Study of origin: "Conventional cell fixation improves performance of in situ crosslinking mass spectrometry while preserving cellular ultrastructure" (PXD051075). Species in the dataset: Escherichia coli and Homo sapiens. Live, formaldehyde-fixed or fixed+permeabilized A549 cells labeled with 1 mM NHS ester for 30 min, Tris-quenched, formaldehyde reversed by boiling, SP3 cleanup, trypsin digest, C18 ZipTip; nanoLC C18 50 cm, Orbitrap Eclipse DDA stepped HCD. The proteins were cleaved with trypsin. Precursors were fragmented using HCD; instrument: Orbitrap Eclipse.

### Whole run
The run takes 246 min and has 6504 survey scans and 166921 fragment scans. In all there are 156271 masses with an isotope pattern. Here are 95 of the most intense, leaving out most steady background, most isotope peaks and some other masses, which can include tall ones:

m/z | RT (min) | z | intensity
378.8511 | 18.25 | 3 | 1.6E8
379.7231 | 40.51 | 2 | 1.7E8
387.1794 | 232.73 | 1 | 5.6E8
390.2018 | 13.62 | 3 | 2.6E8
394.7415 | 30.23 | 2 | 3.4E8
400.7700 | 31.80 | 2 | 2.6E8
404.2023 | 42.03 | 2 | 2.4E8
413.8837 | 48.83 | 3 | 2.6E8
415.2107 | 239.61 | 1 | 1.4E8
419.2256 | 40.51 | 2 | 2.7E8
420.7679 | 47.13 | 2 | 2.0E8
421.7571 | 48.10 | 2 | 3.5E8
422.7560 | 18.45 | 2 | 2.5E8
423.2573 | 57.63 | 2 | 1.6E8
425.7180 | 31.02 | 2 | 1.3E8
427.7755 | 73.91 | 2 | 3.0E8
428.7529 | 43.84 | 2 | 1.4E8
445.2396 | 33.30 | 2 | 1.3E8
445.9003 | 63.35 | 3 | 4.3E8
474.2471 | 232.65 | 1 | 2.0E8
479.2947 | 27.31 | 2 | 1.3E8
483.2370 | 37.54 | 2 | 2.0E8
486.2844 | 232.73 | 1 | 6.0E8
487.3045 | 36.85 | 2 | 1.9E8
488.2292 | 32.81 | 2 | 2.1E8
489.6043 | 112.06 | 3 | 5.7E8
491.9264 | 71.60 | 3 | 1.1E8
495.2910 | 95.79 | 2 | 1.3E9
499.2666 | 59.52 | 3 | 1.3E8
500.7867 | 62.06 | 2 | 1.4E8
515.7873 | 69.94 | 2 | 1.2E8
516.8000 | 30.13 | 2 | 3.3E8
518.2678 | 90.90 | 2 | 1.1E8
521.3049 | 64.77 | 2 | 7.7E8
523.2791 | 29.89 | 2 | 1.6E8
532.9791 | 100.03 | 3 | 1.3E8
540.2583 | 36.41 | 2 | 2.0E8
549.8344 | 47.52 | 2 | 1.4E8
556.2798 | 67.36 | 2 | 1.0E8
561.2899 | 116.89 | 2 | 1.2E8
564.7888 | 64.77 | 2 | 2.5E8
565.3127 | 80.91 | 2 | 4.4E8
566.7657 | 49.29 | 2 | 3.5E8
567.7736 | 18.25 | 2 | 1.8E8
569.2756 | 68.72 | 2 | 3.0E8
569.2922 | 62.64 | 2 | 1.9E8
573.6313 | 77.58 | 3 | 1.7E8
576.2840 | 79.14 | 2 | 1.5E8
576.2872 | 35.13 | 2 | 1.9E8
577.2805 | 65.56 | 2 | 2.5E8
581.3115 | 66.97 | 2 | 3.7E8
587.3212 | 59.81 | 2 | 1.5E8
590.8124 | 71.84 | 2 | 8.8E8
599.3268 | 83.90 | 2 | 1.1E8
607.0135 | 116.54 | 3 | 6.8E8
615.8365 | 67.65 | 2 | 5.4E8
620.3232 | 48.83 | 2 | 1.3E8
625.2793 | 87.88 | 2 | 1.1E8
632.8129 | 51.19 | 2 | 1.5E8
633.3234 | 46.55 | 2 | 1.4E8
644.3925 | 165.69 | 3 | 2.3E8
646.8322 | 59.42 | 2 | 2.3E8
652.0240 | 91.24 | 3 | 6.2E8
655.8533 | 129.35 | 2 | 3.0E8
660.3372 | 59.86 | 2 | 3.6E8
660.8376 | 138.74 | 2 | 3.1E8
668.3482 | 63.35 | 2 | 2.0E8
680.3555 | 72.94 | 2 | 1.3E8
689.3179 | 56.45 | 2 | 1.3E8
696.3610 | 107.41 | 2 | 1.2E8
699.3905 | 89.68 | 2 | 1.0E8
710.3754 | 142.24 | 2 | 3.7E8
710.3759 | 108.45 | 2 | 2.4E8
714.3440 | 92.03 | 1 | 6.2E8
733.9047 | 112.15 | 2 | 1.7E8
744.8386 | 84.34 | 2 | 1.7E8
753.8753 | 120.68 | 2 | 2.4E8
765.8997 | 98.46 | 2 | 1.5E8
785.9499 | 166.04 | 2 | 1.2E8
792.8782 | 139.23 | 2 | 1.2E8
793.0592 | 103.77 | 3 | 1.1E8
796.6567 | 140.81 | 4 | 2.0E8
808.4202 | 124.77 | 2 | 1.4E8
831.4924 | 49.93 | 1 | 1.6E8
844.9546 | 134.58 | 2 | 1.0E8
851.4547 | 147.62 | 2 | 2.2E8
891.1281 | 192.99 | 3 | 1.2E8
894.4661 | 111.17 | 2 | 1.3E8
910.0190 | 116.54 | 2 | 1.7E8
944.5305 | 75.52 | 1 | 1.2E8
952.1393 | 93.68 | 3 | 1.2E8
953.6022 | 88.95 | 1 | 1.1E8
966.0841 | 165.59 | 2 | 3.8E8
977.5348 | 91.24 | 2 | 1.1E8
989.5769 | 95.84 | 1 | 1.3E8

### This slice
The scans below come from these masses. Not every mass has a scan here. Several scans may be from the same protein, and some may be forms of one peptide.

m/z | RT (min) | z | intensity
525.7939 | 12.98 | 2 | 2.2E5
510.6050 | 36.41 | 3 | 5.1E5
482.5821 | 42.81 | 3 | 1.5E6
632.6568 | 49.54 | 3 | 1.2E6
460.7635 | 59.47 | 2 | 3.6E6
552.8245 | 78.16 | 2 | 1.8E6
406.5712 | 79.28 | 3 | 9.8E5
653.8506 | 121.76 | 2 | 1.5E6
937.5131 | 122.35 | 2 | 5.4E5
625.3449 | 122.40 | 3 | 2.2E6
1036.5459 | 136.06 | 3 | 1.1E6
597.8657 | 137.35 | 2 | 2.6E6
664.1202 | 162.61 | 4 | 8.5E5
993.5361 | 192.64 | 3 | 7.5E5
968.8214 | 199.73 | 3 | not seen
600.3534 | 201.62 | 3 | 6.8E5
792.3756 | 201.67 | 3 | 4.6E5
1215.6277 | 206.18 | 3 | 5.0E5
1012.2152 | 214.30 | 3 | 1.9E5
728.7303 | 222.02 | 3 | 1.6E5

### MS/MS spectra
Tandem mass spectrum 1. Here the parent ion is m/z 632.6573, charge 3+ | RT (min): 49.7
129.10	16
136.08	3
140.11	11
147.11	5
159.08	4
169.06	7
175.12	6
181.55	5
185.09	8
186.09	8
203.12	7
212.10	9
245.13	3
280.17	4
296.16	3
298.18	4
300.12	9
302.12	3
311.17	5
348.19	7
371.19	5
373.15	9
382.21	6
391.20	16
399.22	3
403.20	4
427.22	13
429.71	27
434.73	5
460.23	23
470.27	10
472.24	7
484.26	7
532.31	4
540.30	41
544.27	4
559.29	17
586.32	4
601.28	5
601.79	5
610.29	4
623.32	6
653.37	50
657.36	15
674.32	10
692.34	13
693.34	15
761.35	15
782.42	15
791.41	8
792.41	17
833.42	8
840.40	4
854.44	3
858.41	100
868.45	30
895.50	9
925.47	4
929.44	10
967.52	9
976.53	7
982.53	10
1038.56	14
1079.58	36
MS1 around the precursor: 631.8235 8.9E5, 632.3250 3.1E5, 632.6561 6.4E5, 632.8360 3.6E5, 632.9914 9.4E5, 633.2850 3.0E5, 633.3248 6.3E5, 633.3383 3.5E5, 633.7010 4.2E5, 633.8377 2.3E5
Marked peaks: [(175.12, "y1"), (300.12, "internal PSD"), (311.17, "internal PNV"), (382.21, "internal APNV"), (403.20, "y5"), (429.71, "y10++"), (434.73, "b9++"), (460.23, "y6"), (484.26, "b10++"), (559.29, "y7"), (586.32, "b6"), (657.36, "b7"), (674.32, "y8"), (761.35, "y9"), (840.40, "y10-H2O"), (858.41, "y10"), (868.45, "b9"), (929.44, "y11"), (967.52, "b10"), (1038.56, "b11")]
Likeliest peptide: IKTDGAAPNVAPSDVGGGGGR - 99%
Source protein: Contactin-1 (CNTN1, Q12860)
Another precursor seems to contribute: GQPSLEPAAAAPR, 2+, precursor 632.83. Ions: b2 186.09, y7 653.37, y8 782.42, y9 895.50, y10 982.53, y11 1079.58

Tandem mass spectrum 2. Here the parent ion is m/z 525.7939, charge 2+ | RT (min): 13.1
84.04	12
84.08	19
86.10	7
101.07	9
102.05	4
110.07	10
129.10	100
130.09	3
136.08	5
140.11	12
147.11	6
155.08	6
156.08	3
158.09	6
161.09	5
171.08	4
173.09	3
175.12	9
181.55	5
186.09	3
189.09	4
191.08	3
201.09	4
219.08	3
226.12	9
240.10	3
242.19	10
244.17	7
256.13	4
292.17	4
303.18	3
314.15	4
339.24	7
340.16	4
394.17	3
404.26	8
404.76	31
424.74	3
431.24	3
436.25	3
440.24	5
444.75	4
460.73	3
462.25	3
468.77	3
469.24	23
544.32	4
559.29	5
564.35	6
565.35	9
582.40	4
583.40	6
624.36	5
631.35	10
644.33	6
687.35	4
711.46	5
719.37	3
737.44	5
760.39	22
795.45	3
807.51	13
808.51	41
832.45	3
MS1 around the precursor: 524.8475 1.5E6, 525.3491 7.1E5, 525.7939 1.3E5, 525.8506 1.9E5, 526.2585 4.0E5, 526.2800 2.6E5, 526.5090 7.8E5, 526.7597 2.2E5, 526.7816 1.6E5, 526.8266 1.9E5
Marked peaks: [(84.04, "imm Q-NH3"), (86.10, "imm L/I"), (101.07, "imm Q"), (110.07, "imm H"), (158.09, "a2"), (175.12, "y1"), (186.09, "b2"), (303.18, "y3"), (314.15, "b3"), (424.74, "y7-NH3++"), (440.24, "y4"), (468.77, "y8++"), (624.36, "y5"), (737.44, "y6")]
Likeliest peptide: NAQLK[Propionyl]HAGR - 40%
Source protein: Contactin-1 (CNTN1, Q12860), if the peptide is right

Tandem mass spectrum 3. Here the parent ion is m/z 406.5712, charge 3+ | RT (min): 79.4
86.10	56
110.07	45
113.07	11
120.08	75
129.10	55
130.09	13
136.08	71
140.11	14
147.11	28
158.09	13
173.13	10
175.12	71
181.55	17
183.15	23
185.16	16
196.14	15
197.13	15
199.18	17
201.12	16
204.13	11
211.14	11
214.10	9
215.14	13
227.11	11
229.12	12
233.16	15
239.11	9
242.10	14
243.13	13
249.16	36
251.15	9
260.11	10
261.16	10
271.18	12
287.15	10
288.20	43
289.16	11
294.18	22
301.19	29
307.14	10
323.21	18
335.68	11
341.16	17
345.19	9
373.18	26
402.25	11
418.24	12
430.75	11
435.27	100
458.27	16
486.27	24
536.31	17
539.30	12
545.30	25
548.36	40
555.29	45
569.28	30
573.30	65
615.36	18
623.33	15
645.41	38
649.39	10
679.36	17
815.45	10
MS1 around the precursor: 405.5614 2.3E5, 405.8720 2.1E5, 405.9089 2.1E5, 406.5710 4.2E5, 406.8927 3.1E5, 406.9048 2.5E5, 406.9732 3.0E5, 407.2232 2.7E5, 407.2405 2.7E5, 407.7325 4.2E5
Marked peaks: [(86.10, "imm L/I"), (120.08, "imm F"), (158.09, "y1-NH3"), (173.13, "internal LS-CO"), (175.12, "y1"), (183.15, "internal PL-CO"), (201.12, "internal LS"), (211.14, "internal PL"), (215.14, "internal EL-CO"), (227.11, "b2-NH3"), (233.16, "internal LF-CO"), (243.13, "internal EL"), (261.16, "internal LF"), (271.18, "y2-NH3"), (287.15, "b5++"), (288.20, "y2"), (323.21, "y5++"), (335.68, "b6++"), (345.19, "a3"), (373.18, "b3"), (418.24, "y3-NH3"), (435.27, "y3"), (458.27, "a4"), (486.27, "b4"), (545.30, "a5"), (548.36, "y4"), (555.29, "b5-H2O"), (573.30, "b5"), (645.41, "y5")]
Likeliest peptide: SRELSPLFLR - 99%
Source protein: Small subunit processome component 20 homolog (UTP20, O75691)

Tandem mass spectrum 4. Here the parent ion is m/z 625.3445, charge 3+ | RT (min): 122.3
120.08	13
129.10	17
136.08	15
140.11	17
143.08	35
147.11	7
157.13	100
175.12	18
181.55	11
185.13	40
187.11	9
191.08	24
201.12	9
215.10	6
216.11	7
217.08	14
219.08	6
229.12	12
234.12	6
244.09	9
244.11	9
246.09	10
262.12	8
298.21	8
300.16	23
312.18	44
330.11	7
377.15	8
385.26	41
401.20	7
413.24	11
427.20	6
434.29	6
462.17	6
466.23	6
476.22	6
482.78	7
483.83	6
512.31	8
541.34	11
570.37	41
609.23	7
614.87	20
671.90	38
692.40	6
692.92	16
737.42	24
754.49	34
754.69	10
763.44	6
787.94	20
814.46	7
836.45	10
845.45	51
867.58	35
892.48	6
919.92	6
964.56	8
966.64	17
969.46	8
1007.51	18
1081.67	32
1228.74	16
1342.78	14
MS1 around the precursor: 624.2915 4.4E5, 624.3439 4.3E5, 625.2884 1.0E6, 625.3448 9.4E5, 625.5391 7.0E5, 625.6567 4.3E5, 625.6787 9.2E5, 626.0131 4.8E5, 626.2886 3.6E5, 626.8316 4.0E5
Marked peaks: [(120.08, "imm F"), (157.13, "a2"), (175.12, "y1"), (185.13, "b2"), (187.11, "internal DV-CO"), (201.12, "internal LD-CO"), (215.10, "internal DV"), (217.08, "internal DT"), (229.12, "internal LD"), (234.12, "internal NF-CO"), (246.09, "internal MN"), (262.12, "internal NF"), (298.21, "internal IK[Propionyl]"), (300.16, "b3"), (377.15, "internal NFD"), (385.26, "y3"), (401.20, "b4"), (434.29, "y7++"), (462.17, "internal DTMN"), (476.22, "internal NFDV"), (483.83, "y8++"), (512.31, "internal DVIK[Propionyl]"), (541.34, "y9++"), (570.37, "y5"), (614.87, "y10++"), (671.90, "y11++"), (737.42, "y12++"), (754.49, "y6"), (787.94, "y13++"), (836.45, "y14-H2O++"), (845.45, "y14++"), (867.58, "y7"), (966.64, "y8"), (1081.67, "y9"), (1228.74, "y10"), (1342.78, "y11")]
Likeliest peptide: ALDTMNFDVIK[Propionyl]GKPIR - 90%
Source protein: Polyadenylate-binding protein 4 (PABPC4, Q13310)

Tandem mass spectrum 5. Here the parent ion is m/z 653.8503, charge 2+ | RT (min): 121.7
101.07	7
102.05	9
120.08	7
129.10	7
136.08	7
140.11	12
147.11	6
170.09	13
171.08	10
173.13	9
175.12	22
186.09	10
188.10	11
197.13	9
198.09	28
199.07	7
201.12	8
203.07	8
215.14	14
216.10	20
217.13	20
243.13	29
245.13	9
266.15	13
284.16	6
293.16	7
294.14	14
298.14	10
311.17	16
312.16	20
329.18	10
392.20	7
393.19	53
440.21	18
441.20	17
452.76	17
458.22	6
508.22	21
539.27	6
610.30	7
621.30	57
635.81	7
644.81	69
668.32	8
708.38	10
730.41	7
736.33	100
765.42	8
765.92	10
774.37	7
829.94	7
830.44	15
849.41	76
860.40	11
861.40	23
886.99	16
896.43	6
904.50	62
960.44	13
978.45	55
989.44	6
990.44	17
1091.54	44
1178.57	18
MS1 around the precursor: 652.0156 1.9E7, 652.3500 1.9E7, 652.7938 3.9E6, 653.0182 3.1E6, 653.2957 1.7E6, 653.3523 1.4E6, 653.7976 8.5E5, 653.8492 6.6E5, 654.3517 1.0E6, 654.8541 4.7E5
Marked peaks: [(120.08, "imm F"), (136.08, "imm Y"), (175.12, "y1"), (452.76, "y6++"), (708.38, "y4"), (904.50, "y6")]
Likeliest peptide: ASPFPVYK[Propionyl]WR - 35%
Source protein: Contactin-1 (CNTN1, Q12860), if the peptide is right

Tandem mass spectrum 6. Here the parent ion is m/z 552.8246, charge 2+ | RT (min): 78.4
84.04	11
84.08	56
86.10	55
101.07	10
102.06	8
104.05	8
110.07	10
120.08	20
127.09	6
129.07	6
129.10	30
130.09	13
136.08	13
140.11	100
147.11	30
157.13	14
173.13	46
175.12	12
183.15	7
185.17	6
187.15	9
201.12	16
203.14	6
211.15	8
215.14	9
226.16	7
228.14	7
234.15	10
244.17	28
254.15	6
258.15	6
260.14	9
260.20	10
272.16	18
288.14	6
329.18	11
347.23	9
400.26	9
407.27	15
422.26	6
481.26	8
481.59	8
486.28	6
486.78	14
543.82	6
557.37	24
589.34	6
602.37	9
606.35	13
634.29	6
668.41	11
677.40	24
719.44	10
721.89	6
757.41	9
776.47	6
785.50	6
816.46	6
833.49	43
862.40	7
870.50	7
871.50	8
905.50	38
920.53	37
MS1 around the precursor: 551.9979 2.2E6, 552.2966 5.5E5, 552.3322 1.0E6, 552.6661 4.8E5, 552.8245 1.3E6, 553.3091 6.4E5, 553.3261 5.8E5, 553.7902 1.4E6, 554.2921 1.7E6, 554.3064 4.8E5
Marked peaks: [(84.08, "imm K-NH3"), (86.10, "imm L/I"), (120.08, "imm F"), (129.10, "y1-H2O"), (130.09, "y1-NH3"), (147.11, "y1"), (157.13, "a1"), (244.17, "a2"), (254.15, "b2-H2O"), (260.20, "y2"), (272.16, "b2"), (329.18, "b3"), (407.27, "y3"), (543.82, "prec-H2O++"), (677.40, "y6"), (776.47, "y7"), (816.46, "y8-NH3"), (833.49, "y8"), (920.53, "y9")]
Likeliest peptide: K[Propionyl]SGVGNVFIK - 90%
Source protein: Polyadenylate-binding protein 4 (PABPC4, Q13310) (or a close relative)

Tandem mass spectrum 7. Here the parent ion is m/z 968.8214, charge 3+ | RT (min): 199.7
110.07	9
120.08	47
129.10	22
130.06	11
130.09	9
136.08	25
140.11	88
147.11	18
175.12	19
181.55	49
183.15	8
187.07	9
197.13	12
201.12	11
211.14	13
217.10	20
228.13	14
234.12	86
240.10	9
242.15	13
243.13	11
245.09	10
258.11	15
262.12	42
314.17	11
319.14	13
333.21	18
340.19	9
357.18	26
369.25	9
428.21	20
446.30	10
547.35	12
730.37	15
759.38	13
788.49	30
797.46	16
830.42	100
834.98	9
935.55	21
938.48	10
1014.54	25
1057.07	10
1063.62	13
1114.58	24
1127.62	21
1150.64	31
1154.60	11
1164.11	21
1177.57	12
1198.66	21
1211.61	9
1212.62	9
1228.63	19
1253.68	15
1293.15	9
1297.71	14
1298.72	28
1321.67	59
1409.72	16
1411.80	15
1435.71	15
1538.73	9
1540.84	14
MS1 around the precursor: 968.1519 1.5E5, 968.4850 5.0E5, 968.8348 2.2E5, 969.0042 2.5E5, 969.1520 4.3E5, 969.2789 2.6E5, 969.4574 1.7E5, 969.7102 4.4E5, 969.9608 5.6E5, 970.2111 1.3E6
Marked peaks: [(120.08, "imm F"), (129.10, "y1-H2O"), (130.09, "y1-NH3"), (147.11, "y1"), (234.12, "a2"), (245.09, "b2-NH3"), (262.12, "b2"), (319.14, "b3"), (333.21, "y3"), (446.30, "y4"), (547.35, "y5"), (788.49, "y7"), (834.98, "y14++"), (935.55, "y8"), (1057.07, "y18++"), (1114.58, "y19++"), (1164.11, "y20++"), (1228.63, "y21++"), (1293.15, "y22++"), (1298.72, "y11"), (1321.67, "y23++"), (1411.80, "y12"), (1540.84, "y13")]
Likeliest peptide: NFGEEVDDESLKELFSQ[Deamidated]FGK[Propionyl]TLSVK picked at isotope +1 - 20% or NFGEEVDDESLKELFSQFGK[Propionyl]TLSVK picked at isotope +2 - 20%
The 1 Da shift has two readings: isotope or deamidation.
Source protein: Polyadenylate-binding protein 4 (PABPC4, Q13310), if the peptide is right

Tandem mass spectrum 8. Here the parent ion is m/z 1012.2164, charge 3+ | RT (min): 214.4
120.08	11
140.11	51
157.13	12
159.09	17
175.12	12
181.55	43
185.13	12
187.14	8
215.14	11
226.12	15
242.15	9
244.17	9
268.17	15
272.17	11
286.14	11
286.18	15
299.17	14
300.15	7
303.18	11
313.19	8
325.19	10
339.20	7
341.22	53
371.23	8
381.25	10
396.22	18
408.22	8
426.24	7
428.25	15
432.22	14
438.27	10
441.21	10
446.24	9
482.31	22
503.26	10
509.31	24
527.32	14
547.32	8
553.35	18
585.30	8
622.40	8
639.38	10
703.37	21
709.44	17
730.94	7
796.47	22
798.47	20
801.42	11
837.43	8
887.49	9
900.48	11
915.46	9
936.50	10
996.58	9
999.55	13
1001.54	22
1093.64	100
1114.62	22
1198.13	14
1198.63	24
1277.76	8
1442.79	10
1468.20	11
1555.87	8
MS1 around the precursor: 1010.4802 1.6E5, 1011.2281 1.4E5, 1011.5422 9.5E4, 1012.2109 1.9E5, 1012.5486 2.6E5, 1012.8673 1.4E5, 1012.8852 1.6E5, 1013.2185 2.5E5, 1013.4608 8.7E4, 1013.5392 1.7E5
Marked peaks: [(159.09, "imm W"), (175.12, "y1"), (268.17, "internal VAP"), (272.17, "y2"), (286.14, "b3"), (325.19, "internal GVAP"), (381.25, "internal VAPL"), (396.22, "internal NK[Propionyl]P"), (482.31, "y4"), (547.32, "y11++"), (553.35, "y5"), (585.30, "b5"), (639.38, "y12++"), (709.44, "y7"), (796.47, "y8"), (996.58, "y10"), (1093.64, "y11"), (1277.76, "y12")]
Likeliest peptide: LGDLWTLDIDTLTWNK[Propionyl]PSLSGVAPLPR - 40%
Source protein: Host cell factor 1 (HCFC1, P51610), if the peptide is right

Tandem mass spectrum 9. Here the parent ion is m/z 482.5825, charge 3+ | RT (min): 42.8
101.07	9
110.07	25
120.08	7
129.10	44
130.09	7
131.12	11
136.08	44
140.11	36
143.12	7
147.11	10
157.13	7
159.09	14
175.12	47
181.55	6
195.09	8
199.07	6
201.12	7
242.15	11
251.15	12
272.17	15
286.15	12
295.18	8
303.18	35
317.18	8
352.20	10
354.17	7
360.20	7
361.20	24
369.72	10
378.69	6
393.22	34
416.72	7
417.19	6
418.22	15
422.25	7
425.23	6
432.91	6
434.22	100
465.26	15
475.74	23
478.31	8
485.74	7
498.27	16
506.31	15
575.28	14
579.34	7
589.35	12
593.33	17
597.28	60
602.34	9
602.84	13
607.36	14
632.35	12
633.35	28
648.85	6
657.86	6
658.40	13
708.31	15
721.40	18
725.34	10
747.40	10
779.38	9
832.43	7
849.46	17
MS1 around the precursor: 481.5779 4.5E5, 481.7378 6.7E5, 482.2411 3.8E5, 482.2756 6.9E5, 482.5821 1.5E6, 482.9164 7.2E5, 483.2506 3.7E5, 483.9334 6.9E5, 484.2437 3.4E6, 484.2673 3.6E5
Marked peaks: [(101.07, "imm Q"), (110.07, "imm H"), (136.08, "imm Y"), (157.13, "a1"), (175.12, "y1"), (251.15, "internal HL"), (286.15, "y2-NH3"), (295.18, "b5-H2O++"), (303.18, "y2"), (352.20, "b6-H2O++"), (361.20, "b6++"), (393.22, "b3"), (416.72, "b7-NH3++"), (417.19, "y3-NH3"), (425.23, "b7++"), (434.22, "y3"), (478.31, "a4"), (506.31, "b4"), (589.35, "b5-H2O"), (597.28, "y4"), (607.36, "b5"), (708.31, "y5-NH3"), (721.40, "b6"), (725.34, "y5"), (832.43, "b7-NH3"), (849.46, "b7")]
Likeliest peptide: K[Propionyl]AHLTNQYMQR - 80%
Source protein: Polyadenylate-binding protein 4 (PABPC4, Q13310), if the peptide is right

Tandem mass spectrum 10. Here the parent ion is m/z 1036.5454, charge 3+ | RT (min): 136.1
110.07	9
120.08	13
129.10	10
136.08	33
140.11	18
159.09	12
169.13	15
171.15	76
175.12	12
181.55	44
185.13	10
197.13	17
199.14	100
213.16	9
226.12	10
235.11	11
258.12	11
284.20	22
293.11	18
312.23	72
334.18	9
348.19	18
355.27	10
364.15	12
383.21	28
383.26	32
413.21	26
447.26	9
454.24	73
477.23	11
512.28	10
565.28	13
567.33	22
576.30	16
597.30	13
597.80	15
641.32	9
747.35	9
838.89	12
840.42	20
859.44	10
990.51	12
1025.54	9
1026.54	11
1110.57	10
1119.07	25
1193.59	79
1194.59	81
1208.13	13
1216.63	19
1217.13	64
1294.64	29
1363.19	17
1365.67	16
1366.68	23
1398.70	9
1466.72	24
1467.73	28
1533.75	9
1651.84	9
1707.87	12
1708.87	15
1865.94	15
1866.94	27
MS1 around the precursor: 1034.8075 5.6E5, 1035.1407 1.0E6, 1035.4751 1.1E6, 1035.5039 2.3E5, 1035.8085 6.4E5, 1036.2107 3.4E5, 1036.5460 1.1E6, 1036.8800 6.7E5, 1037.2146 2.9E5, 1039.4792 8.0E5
Marked peaks: [(110.07, "imm H"), (129.10, "y1-H2O"), (136.08, "imm Y"), (159.09, "imm W"), (169.13, "internal PV-CO"), (171.15, "a2"), (185.13, "internal LA"), (197.13, "internal PV"), (199.14, "b2"), (213.16, "internal VL"), (226.12, "internal PQ"), (235.11, "internal AY"), (258.12, "internal WA"), (284.20, "internal VLA"), (293.11, "internal YE"), (312.23, "b3"), (348.19, "internal LAY"), (355.27, "a4"), (364.15, "internal AYE"), (383.21, "internal PVW"), (383.26, "b4"), (413.21, "y3"), (447.26, "internal VLAY"), (454.24, "internal PVWA"), (477.23, "internal LAYE"), (512.28, "y4"), (567.33, "internal PVWAI"), (597.30, "y10++"), (597.80, "y10++ iso1"), (641.32, "y5"), (840.42, "y7"), (990.51, "y18++"), (1119.07, "y20++"), (1193.59, "y10"), (1194.59, "y10 iso1"), (1208.13, "y22-H2O++"), (1217.13, "y22++"), (1294.64, "y11"), (1363.19, "y24++"), (1365.67, "y12"), (1366.68, "y12 iso1"), (1398.70, "y25++"), (1466.72, "y13"), (1467.73, "y13 iso1"), (1651.84, "y14"), (1708.87, "y15"), (1866.94, "y17")]
Likeliest peptide: VVLAYEPVWAIGTGK[Carbamidomethyl]TATPQQAQEVHEK - 90%
Source protein: Triosephosphate isomerase (TPI1, P60174)

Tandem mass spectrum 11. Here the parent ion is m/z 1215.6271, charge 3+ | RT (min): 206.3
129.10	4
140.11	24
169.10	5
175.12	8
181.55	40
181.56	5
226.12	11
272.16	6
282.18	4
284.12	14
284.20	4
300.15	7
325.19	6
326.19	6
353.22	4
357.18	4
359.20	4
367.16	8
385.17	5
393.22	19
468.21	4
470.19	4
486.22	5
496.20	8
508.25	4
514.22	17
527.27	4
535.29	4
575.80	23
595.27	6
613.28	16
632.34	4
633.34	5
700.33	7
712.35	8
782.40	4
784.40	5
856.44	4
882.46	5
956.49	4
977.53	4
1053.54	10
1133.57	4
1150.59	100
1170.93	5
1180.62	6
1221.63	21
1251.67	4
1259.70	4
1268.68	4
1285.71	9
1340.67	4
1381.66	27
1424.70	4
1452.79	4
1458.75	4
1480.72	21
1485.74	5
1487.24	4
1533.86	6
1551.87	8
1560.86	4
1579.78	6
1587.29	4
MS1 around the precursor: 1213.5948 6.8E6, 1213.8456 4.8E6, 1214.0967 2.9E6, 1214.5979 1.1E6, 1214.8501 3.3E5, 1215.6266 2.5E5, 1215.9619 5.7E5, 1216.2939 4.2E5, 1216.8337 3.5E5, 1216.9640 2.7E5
Marked peaks: [(169.10, "internal PA"), (175.12, "y1"), (272.16, "internal IGT"), (284.12, "internal PAD"), (284.20, "internal K[Propionyl]V"), (300.15, "internal LGE"), (385.17, "internal PADT"), (393.22, "y3"), (508.25, "y4"), (514.22, "internal PADTE"), (527.27, "y9++"), (575.80, "y10++"), (613.28, "internal PADTEV"), (784.40, "y6"), (882.46, "b9-NH3"), (956.49, "y8"), (1053.54, "y9"), (1133.57, "y10-NH3"), (1150.59, "y10"), (1180.62, "b12-NH3"), (1221.63, "y11"), (1251.67, "b13-NH3"), (1268.68, "b13"), (1381.66, "y12"), (1480.72, "y13"), (1533.86, "b15-H2O"), (1551.87, "b15"), (1579.78, "y14")]
Likeliest peptide: QSLGELIGTLNAAK[Propionyl]VPADTEVVC[Carbamidomethyl]APPTAYIDFAR picked at isotope +1 - 40%
Source protein: Triosephosphate isomerase (TPI1, P60174), if the peptide is right

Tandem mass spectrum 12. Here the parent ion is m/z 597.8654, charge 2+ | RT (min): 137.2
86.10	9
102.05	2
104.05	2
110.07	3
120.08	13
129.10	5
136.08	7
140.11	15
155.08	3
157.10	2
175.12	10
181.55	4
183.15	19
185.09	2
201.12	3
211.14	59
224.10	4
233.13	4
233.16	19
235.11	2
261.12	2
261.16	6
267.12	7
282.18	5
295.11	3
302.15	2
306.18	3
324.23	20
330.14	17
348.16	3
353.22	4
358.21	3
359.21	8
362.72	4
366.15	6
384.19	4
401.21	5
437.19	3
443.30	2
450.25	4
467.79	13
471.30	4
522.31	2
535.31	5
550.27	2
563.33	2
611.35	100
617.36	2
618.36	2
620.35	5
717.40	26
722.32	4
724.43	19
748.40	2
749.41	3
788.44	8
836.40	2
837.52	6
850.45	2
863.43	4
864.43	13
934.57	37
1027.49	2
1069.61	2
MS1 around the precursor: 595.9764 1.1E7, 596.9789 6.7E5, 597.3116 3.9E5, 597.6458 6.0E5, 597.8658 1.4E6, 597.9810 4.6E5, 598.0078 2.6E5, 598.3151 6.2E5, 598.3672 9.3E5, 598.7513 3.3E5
Marked peaks: [(86.10, "imm L/I"), (102.05, "imm E"), (120.08, "imm F"), (175.12, "y1"), (183.15, "internal IP-CO"), (211.14, "internal IP"), (233.16, "a2"), (261.16, "b2"), (306.18, "y5++"), (324.23, "internal IPL"), (358.21, "b3"), (362.72, "y6++"), (384.19, "y3-NH3"), (401.21, "y3"), (443.30, "a4"), (467.79, "y8++"), (471.30, "b4"), (611.35, "y5"), (724.43, "y6"), (837.52, "y7"), (934.57, "y8")]
Likeliest peptide: FIPLIPIPER - 99%
Source protein: Contactin-1 (CNTN1, Q12860)

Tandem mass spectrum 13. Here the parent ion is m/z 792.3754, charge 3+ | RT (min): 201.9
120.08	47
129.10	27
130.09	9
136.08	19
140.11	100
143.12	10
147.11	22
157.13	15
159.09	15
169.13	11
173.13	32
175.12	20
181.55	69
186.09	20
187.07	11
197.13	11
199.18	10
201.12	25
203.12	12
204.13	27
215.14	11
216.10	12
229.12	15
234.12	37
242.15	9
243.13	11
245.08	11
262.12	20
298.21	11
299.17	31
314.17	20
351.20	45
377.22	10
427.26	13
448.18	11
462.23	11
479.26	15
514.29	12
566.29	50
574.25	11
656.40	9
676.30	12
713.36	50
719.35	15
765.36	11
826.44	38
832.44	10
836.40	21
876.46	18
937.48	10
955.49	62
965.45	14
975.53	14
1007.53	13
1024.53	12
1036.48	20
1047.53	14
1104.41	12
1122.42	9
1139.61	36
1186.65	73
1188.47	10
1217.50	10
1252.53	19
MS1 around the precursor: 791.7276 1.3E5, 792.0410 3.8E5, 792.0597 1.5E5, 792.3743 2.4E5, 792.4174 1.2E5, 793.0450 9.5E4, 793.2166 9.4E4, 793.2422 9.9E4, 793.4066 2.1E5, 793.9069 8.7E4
Marked peaks: [(120.08, "imm F"), (129.10, "y1-H2O"), (130.09, "y1-NH3"), (147.11, "y1"), (204.13, "y2"), (234.12, "a2"), (262.12, "b2"), (351.20, "y3"), (427.26, "internal LK[Propionyl]E"), (448.18, "b4"), (462.23, "y4-NH3"), (479.26, "y4"), (514.29, "internal ESLK[Propionyl]"), (566.29, "y5"), (676.30, "b6"), (713.36, "y6"), (826.44, "y7"), (937.48, "y8-H2O"), (955.49, "y8"), (1104.41, "b10-H2O"), (1122.42, "b10"), (1139.61, "y9"), (1217.50, "b11-H2O")]
Likeliest peptide: NFGEEVDDESLK[Propionyl]ELFSQFGK picked at isotope +1 - 90%
Source protein: Polyadenylate-binding protein 4 (PABPC4, Q13310)

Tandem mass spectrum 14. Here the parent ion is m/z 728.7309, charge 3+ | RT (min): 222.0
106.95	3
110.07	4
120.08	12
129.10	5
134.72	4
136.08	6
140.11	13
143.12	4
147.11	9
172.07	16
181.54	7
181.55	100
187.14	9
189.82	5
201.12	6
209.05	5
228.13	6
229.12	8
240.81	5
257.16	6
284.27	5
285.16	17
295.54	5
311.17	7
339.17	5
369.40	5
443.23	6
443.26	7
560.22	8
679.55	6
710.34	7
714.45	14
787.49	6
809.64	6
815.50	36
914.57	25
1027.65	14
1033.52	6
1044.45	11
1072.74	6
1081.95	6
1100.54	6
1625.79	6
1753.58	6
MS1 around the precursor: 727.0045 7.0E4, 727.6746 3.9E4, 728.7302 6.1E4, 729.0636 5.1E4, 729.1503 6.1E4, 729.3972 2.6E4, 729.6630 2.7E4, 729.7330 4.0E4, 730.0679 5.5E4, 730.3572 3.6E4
Marked peaks: [(129.10, "y1-H2O"), (147.11, "y1"), (172.07, "b2"), (187.14, "y3++"), (257.16, "a3"), (285.16, "b3"), (339.17, "b4-NH3"), (714.45, "y6"), (815.50, "y7"), (914.57, "y8"), (1027.65, "y9"), (1044.45, "b10")]
Likeliest peptide: GNIAEDTEVDILVTVQNLLK - 90%
Source protein: Small subunit processome component 20 homolog (UTP20, O75691)

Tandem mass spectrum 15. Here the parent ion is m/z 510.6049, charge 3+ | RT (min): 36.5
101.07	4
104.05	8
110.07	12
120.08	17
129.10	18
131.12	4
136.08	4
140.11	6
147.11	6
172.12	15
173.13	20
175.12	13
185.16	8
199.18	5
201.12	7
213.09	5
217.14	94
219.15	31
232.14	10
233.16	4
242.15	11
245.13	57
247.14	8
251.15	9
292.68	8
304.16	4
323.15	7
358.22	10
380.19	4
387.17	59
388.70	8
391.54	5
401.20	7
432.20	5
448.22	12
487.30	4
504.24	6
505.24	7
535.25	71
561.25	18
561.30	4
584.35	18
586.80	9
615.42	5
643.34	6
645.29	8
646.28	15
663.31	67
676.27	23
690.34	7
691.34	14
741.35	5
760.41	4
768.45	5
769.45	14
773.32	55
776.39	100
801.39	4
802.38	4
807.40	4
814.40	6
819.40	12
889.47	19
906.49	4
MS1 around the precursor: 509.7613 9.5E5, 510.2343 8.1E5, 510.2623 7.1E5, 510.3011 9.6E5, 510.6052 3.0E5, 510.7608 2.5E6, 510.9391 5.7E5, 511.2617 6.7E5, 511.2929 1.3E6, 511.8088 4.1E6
Marked peaks: [(101.07, "imm Q"), (104.05, "imm M"), (110.07, "imm H"), (175.12, "y1"), (217.14, "a2"), (245.13, "b2"), (292.68, "y5++"), (358.22, "b3"), (391.54, "y10+++"), (487.30, "y4"), (584.35, "y5"), (586.80, "y10++"), (643.34, "y11++"), (889.47, "y8-NH3"), (906.49, "y8")]
Likeliest peptide: MLLHEGQHPAQLR - 99%
Source protein: Pyrroline-5-carboxylate reductase 3 (PYCR3, Q53H96)
Another precursor seems to contribute: MLLQSSEGR, 2+, precursor 510.76. Ions: y2 232.14, y4 448.22, y5 535.25, y6 663.31, y7 776.39

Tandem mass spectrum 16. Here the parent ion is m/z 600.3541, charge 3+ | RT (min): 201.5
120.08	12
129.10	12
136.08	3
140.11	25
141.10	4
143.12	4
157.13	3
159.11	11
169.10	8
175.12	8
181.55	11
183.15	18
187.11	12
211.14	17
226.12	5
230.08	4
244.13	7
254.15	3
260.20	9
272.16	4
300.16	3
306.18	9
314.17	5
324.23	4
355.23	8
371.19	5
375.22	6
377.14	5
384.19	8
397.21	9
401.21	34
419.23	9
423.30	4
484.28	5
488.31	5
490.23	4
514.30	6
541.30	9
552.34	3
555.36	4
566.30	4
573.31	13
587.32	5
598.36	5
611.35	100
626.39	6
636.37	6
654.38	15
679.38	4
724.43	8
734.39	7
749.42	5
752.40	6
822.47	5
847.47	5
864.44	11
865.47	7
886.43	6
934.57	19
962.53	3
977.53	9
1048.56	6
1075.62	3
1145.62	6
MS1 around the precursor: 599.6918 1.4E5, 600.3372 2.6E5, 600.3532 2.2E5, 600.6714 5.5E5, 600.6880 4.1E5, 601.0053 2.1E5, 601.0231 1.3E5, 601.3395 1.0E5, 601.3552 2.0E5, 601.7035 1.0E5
Compared with scan 12, this peptide measures about 604.32 Da heavier. The peaks in common include that scan's y1, y3, y5, y5++, y6 and y8. Shifted by that mass: that scan's b3 to 962.53 (b8 here), b4 to 1075.62 (b9 here).
Marked peaks: [(120.08, "imm F"), (159.11, "a2"), (169.10, "b2-H2O"), (175.12, "y1"), (183.15, "internal IP-CO"), (187.11, "b2"), (211.14, "internal IP"), (254.15, "internal SK[Propionyl]-H2O"), (272.16, "internal SK[Propionyl]"), (306.18, "y5++"), (324.23, "internal IPL"), (384.19, "y3-NH3"), (401.21, "y3"), (419.23, "internal FSK[Propionyl]"), (514.30, "y4"), (566.30, "internal FSK[Propionyl]F"), (587.32, "b5-H2O"), (611.35, "y5"), (724.43, "y6"), (734.39, "b6-H2O"), (752.40, "b6"), (847.47, "b7-H2O"), (934.57, "y8"), (962.53, "b8"), (1075.62, "b9")]
Likeliest peptide: SVFSK[Propionyl]FIPLIPIPER - 85%
Source protein: Contactin-1 (CNTN1, Q12860)

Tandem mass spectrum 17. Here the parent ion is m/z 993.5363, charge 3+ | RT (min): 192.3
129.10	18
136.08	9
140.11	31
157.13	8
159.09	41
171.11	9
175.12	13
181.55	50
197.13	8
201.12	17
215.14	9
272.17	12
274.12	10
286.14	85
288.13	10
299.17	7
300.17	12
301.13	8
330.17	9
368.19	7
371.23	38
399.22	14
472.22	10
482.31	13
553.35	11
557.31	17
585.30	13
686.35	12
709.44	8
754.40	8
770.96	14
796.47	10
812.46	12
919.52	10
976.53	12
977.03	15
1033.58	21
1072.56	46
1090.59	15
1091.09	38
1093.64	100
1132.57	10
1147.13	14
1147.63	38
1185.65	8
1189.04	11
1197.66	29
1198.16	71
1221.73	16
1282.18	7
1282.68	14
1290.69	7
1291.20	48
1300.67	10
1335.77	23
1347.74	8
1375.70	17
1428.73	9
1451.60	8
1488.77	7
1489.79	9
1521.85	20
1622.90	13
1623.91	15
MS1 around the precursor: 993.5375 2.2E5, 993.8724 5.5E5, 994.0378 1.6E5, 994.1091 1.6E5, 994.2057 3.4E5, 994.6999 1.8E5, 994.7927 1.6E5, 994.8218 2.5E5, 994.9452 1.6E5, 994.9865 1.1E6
Marked peaks: [(159.09, "imm W"), (171.11, "b2"), (175.12, "y1"), (197.13, "internal TL-H2O"), (201.12, "internal SL"), (215.14, "internal TL"), (272.17, "y2"), (286.14, "b3"), (288.13, "internal WT"), (300.17, "internal LW"), (301.13, "internal WN"), (330.17, "internal TLD"), (371.23, "a4"), (399.22, "b4"), (472.22, "internal GDLW"), (482.31, "y4"), (553.35, "y5"), (557.31, "a5"), (585.30, "b5"), (686.35, "b6"), (709.44, "y7"), (796.47, "y8"), (976.53, "y18++"), (977.03, "y18++ iso1"), (1090.59, "y20++"), (1091.09, "y20++ iso1"), (1093.64, "y11"), (1147.13, "y21++"), (1197.66, "y22++"), (1198.16, "y22++ iso1"), (1221.73, "y12"), (1282.18, "y23-NH3++"), (1282.68, "y23-NH3++ iso1"), (1290.69, "y23++"), (1335.77, "y13"), (1521.85, "y14"), (1622.90, "y15"), (1623.91, "y15 iso1")]
Likeliest peptide: LGDLWTLDIDTLTWNKPSLSGVAPLPR - 99%
Source protein: Host cell factor 1 (HCFC1, P51610)

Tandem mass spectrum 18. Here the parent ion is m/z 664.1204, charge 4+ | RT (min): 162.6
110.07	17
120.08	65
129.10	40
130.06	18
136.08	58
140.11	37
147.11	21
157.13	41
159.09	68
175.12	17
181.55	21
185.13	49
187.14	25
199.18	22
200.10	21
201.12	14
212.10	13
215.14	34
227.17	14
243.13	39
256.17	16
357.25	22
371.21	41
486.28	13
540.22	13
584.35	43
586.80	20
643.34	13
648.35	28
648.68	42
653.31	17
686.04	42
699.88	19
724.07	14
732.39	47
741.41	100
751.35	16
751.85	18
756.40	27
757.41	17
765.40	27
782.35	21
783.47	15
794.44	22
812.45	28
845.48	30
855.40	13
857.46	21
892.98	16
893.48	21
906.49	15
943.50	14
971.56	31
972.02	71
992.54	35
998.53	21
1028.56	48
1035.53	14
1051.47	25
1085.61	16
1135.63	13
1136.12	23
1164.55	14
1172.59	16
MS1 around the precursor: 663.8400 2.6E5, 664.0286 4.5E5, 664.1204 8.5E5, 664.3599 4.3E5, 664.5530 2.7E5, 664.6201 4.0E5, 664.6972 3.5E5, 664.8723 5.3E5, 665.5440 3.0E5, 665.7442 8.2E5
Compared with scan 15, the neutral mass is about 1123.66 Da heavier. Shared peaks include that scan's y1, y5, y8, y10++ and y11++.
Marked peaks: [(110.07, "imm H"), (157.13, "a2"), (175.12, "y1"), (185.13, "b2"), (256.17, "b3"), (584.35, "y5"), (586.80, "y10++"), (643.34, "y11++"), (648.35, "y17+++"), (648.68, "y17+++ iso1"), (686.04, "y18+++"), (699.88, "y12++"), (756.40, "y13-H2O++"), (757.41, "y20+++"), (765.40, "y13++"), (857.46, "y14++"), (892.98, "y15++"), (893.48, "y15++ iso1"), (906.49, "y8"), (943.50, "y16++"), (972.02, "y17++"), (1028.56, "y18++"), (1035.53, "y9"), (1135.63, "y20++"), (1136.12, "y20++ iso1"), (1172.59, "y10")]
Likeliest peptide: IAAQTLLGTAK[Propionyl]MLLHEGQHPAQLR - 90%
Source protein: Pyrroline-5-carboxylate reductase 3 (PYCR3, Q53H96)

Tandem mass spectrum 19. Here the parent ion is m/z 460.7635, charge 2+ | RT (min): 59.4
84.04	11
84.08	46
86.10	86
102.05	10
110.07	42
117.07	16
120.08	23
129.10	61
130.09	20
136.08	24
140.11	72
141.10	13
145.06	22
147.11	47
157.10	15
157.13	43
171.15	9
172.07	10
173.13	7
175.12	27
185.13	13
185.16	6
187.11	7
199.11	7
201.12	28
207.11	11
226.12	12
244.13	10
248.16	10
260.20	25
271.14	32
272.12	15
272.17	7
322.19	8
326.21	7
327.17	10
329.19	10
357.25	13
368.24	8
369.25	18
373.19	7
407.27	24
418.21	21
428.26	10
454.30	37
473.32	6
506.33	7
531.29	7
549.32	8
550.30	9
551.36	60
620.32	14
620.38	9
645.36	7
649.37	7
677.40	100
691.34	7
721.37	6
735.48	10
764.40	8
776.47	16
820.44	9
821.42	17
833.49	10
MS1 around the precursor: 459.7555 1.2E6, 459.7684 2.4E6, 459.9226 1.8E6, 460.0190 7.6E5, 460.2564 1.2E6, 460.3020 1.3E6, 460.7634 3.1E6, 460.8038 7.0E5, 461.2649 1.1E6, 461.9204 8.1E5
Relative to scan 6, the neutral mass is about 184.12 Da lighter. Shared peaks include scan 6's y1, y2, y3, y6, y7 and y8. Shifted by that mass: that scan's b3 to 145.06 (b2 here).
Marked peaks: [(84.08, "imm K-NH3"), (86.10, "imm L/I"), (117.07, "a2"), (120.08, "imm F"), (129.10, "y1-H2O"), (130.09, "y1-NH3"), (145.06, "b2"), (147.11, "y1"), (226.12, "b3-H2O"), (244.13, "b3"), (260.20, "y2"), (271.14, "internal VGN"), (407.27, "y3"), (418.21, "internal GNVF"), (506.33, "y4"), (620.38, "y5"), (677.40, "y6"), (776.47, "y7"), (833.49, "y8")]
Likeliest peptide: SGVGNVFIK - 99%
Source protein: Polyadenylate-binding protein 4 (PABPC4, Q13310) (or a close relative)
Another precursor seems to contribute: VGDVVEFR, 2+, precursor 460.75. Ions: b2 157.10, y1 175.12, b3 272.12, y2 322.19, y4 550.30, y5 649.37, y6 764.40, y7 821.42

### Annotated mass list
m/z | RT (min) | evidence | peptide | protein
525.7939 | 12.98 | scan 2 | NAQLK[Propionyl]HAGR (only a guess) | CNTN1, if the peptide is right
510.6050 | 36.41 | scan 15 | MLLHEGQHPAQLR | PYCR3
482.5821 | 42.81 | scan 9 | K[Propionyl]AHLTNQYMQR (uncertain) | PABPC4, if the peptide is right
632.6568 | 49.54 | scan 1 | IKTDGAAPNVAPSDVGGGGGR | CNTN1
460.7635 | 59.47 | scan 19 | SGVGNVFIK | PABPC4 (or a close relative)
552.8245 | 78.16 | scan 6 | K[Propionyl]SGVGNVFIK | PABPC4 (or a close relative)
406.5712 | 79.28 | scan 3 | SRELSPLFLR | UTP20
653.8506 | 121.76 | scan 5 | ASPFPVYK[Propionyl]WR (only a guess) | CNTN1, if the peptide is right
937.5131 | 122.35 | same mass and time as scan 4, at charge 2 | ALDTMNFDVIK[Propionyl]GKPIR | PABPC4
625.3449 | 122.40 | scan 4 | ALDTMNFDVIK[Propionyl]GKPIR | PABPC4
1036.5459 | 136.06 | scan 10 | VVLAYEPVWAIGTGK[Carbamidomethyl]TATPQQAQEVHEK | TPI1
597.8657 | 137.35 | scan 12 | FIPLIPIPER | CNTN1
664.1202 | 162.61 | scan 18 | IAAQTLLGTAK[Propionyl]MLLHEGQHPAQLR | PYCR3
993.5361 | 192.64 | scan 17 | LGDLWTLDIDTLTWNKPSLSGVAPLPR | HCFC1
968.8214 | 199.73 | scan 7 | NFGEEVDDESLKELFSQ[Deamidated]FGK[Propionyl]TLSVK picked at isotope +1 (only a guess) | PABPC4, if the peptide is right
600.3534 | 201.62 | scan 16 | SVFSK[Propionyl]FIPLIPIPER | CNTN1
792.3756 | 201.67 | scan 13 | NFGEEVDDESLK[Propionyl]ELFSQFGK picked at isotope +1 | PABPC4
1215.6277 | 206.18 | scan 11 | QSLGELIGTLNAAK[Propionyl]VPADTEVVC[Carbamidomethyl]APPTAYIDFAR picked at isotope +1 (only a guess) | TPI1, if the peptide is right
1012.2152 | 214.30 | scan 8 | LGDLWTLDIDTLTWNK[Propionyl]PSLSGVAPLPR (only a guess) | HCFC1, if the peptide is right
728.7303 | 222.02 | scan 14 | GNIAEDTEVDILVTVQNLLK | UTP20

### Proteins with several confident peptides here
- Scans 1, 12 and 16: 3 peptides of Contactin-1 (CNTN1, Q12860). These scans cover residues 221-235 and 699-719 of its 1018 residues. Scans 2 and 5 may belong here too.
- Scans 3 and 14: 2 peptides of Small subunit processome component 20 homolog (UTP20, O75691). These scans cover residues 839-848 and 1363-1382 of its 2785 residues.
- Scans 4, 6, 13 and 19: 4 peptides of Polyadenylate-binding protein 4 (PABPC4, Q13310). These scans cover residues 68-83, 95-104 and 197-216 of its 644 residues. 2 of the peptides could also come from a close relative. Scans 7 and 9 may belong here too.
- Scans 15 and 18: 2 peptides of Pyrroline-5-carboxylate reductase 3 (PYCR3, Q53H96). These scans cover residues 208-231 of its 274 residues.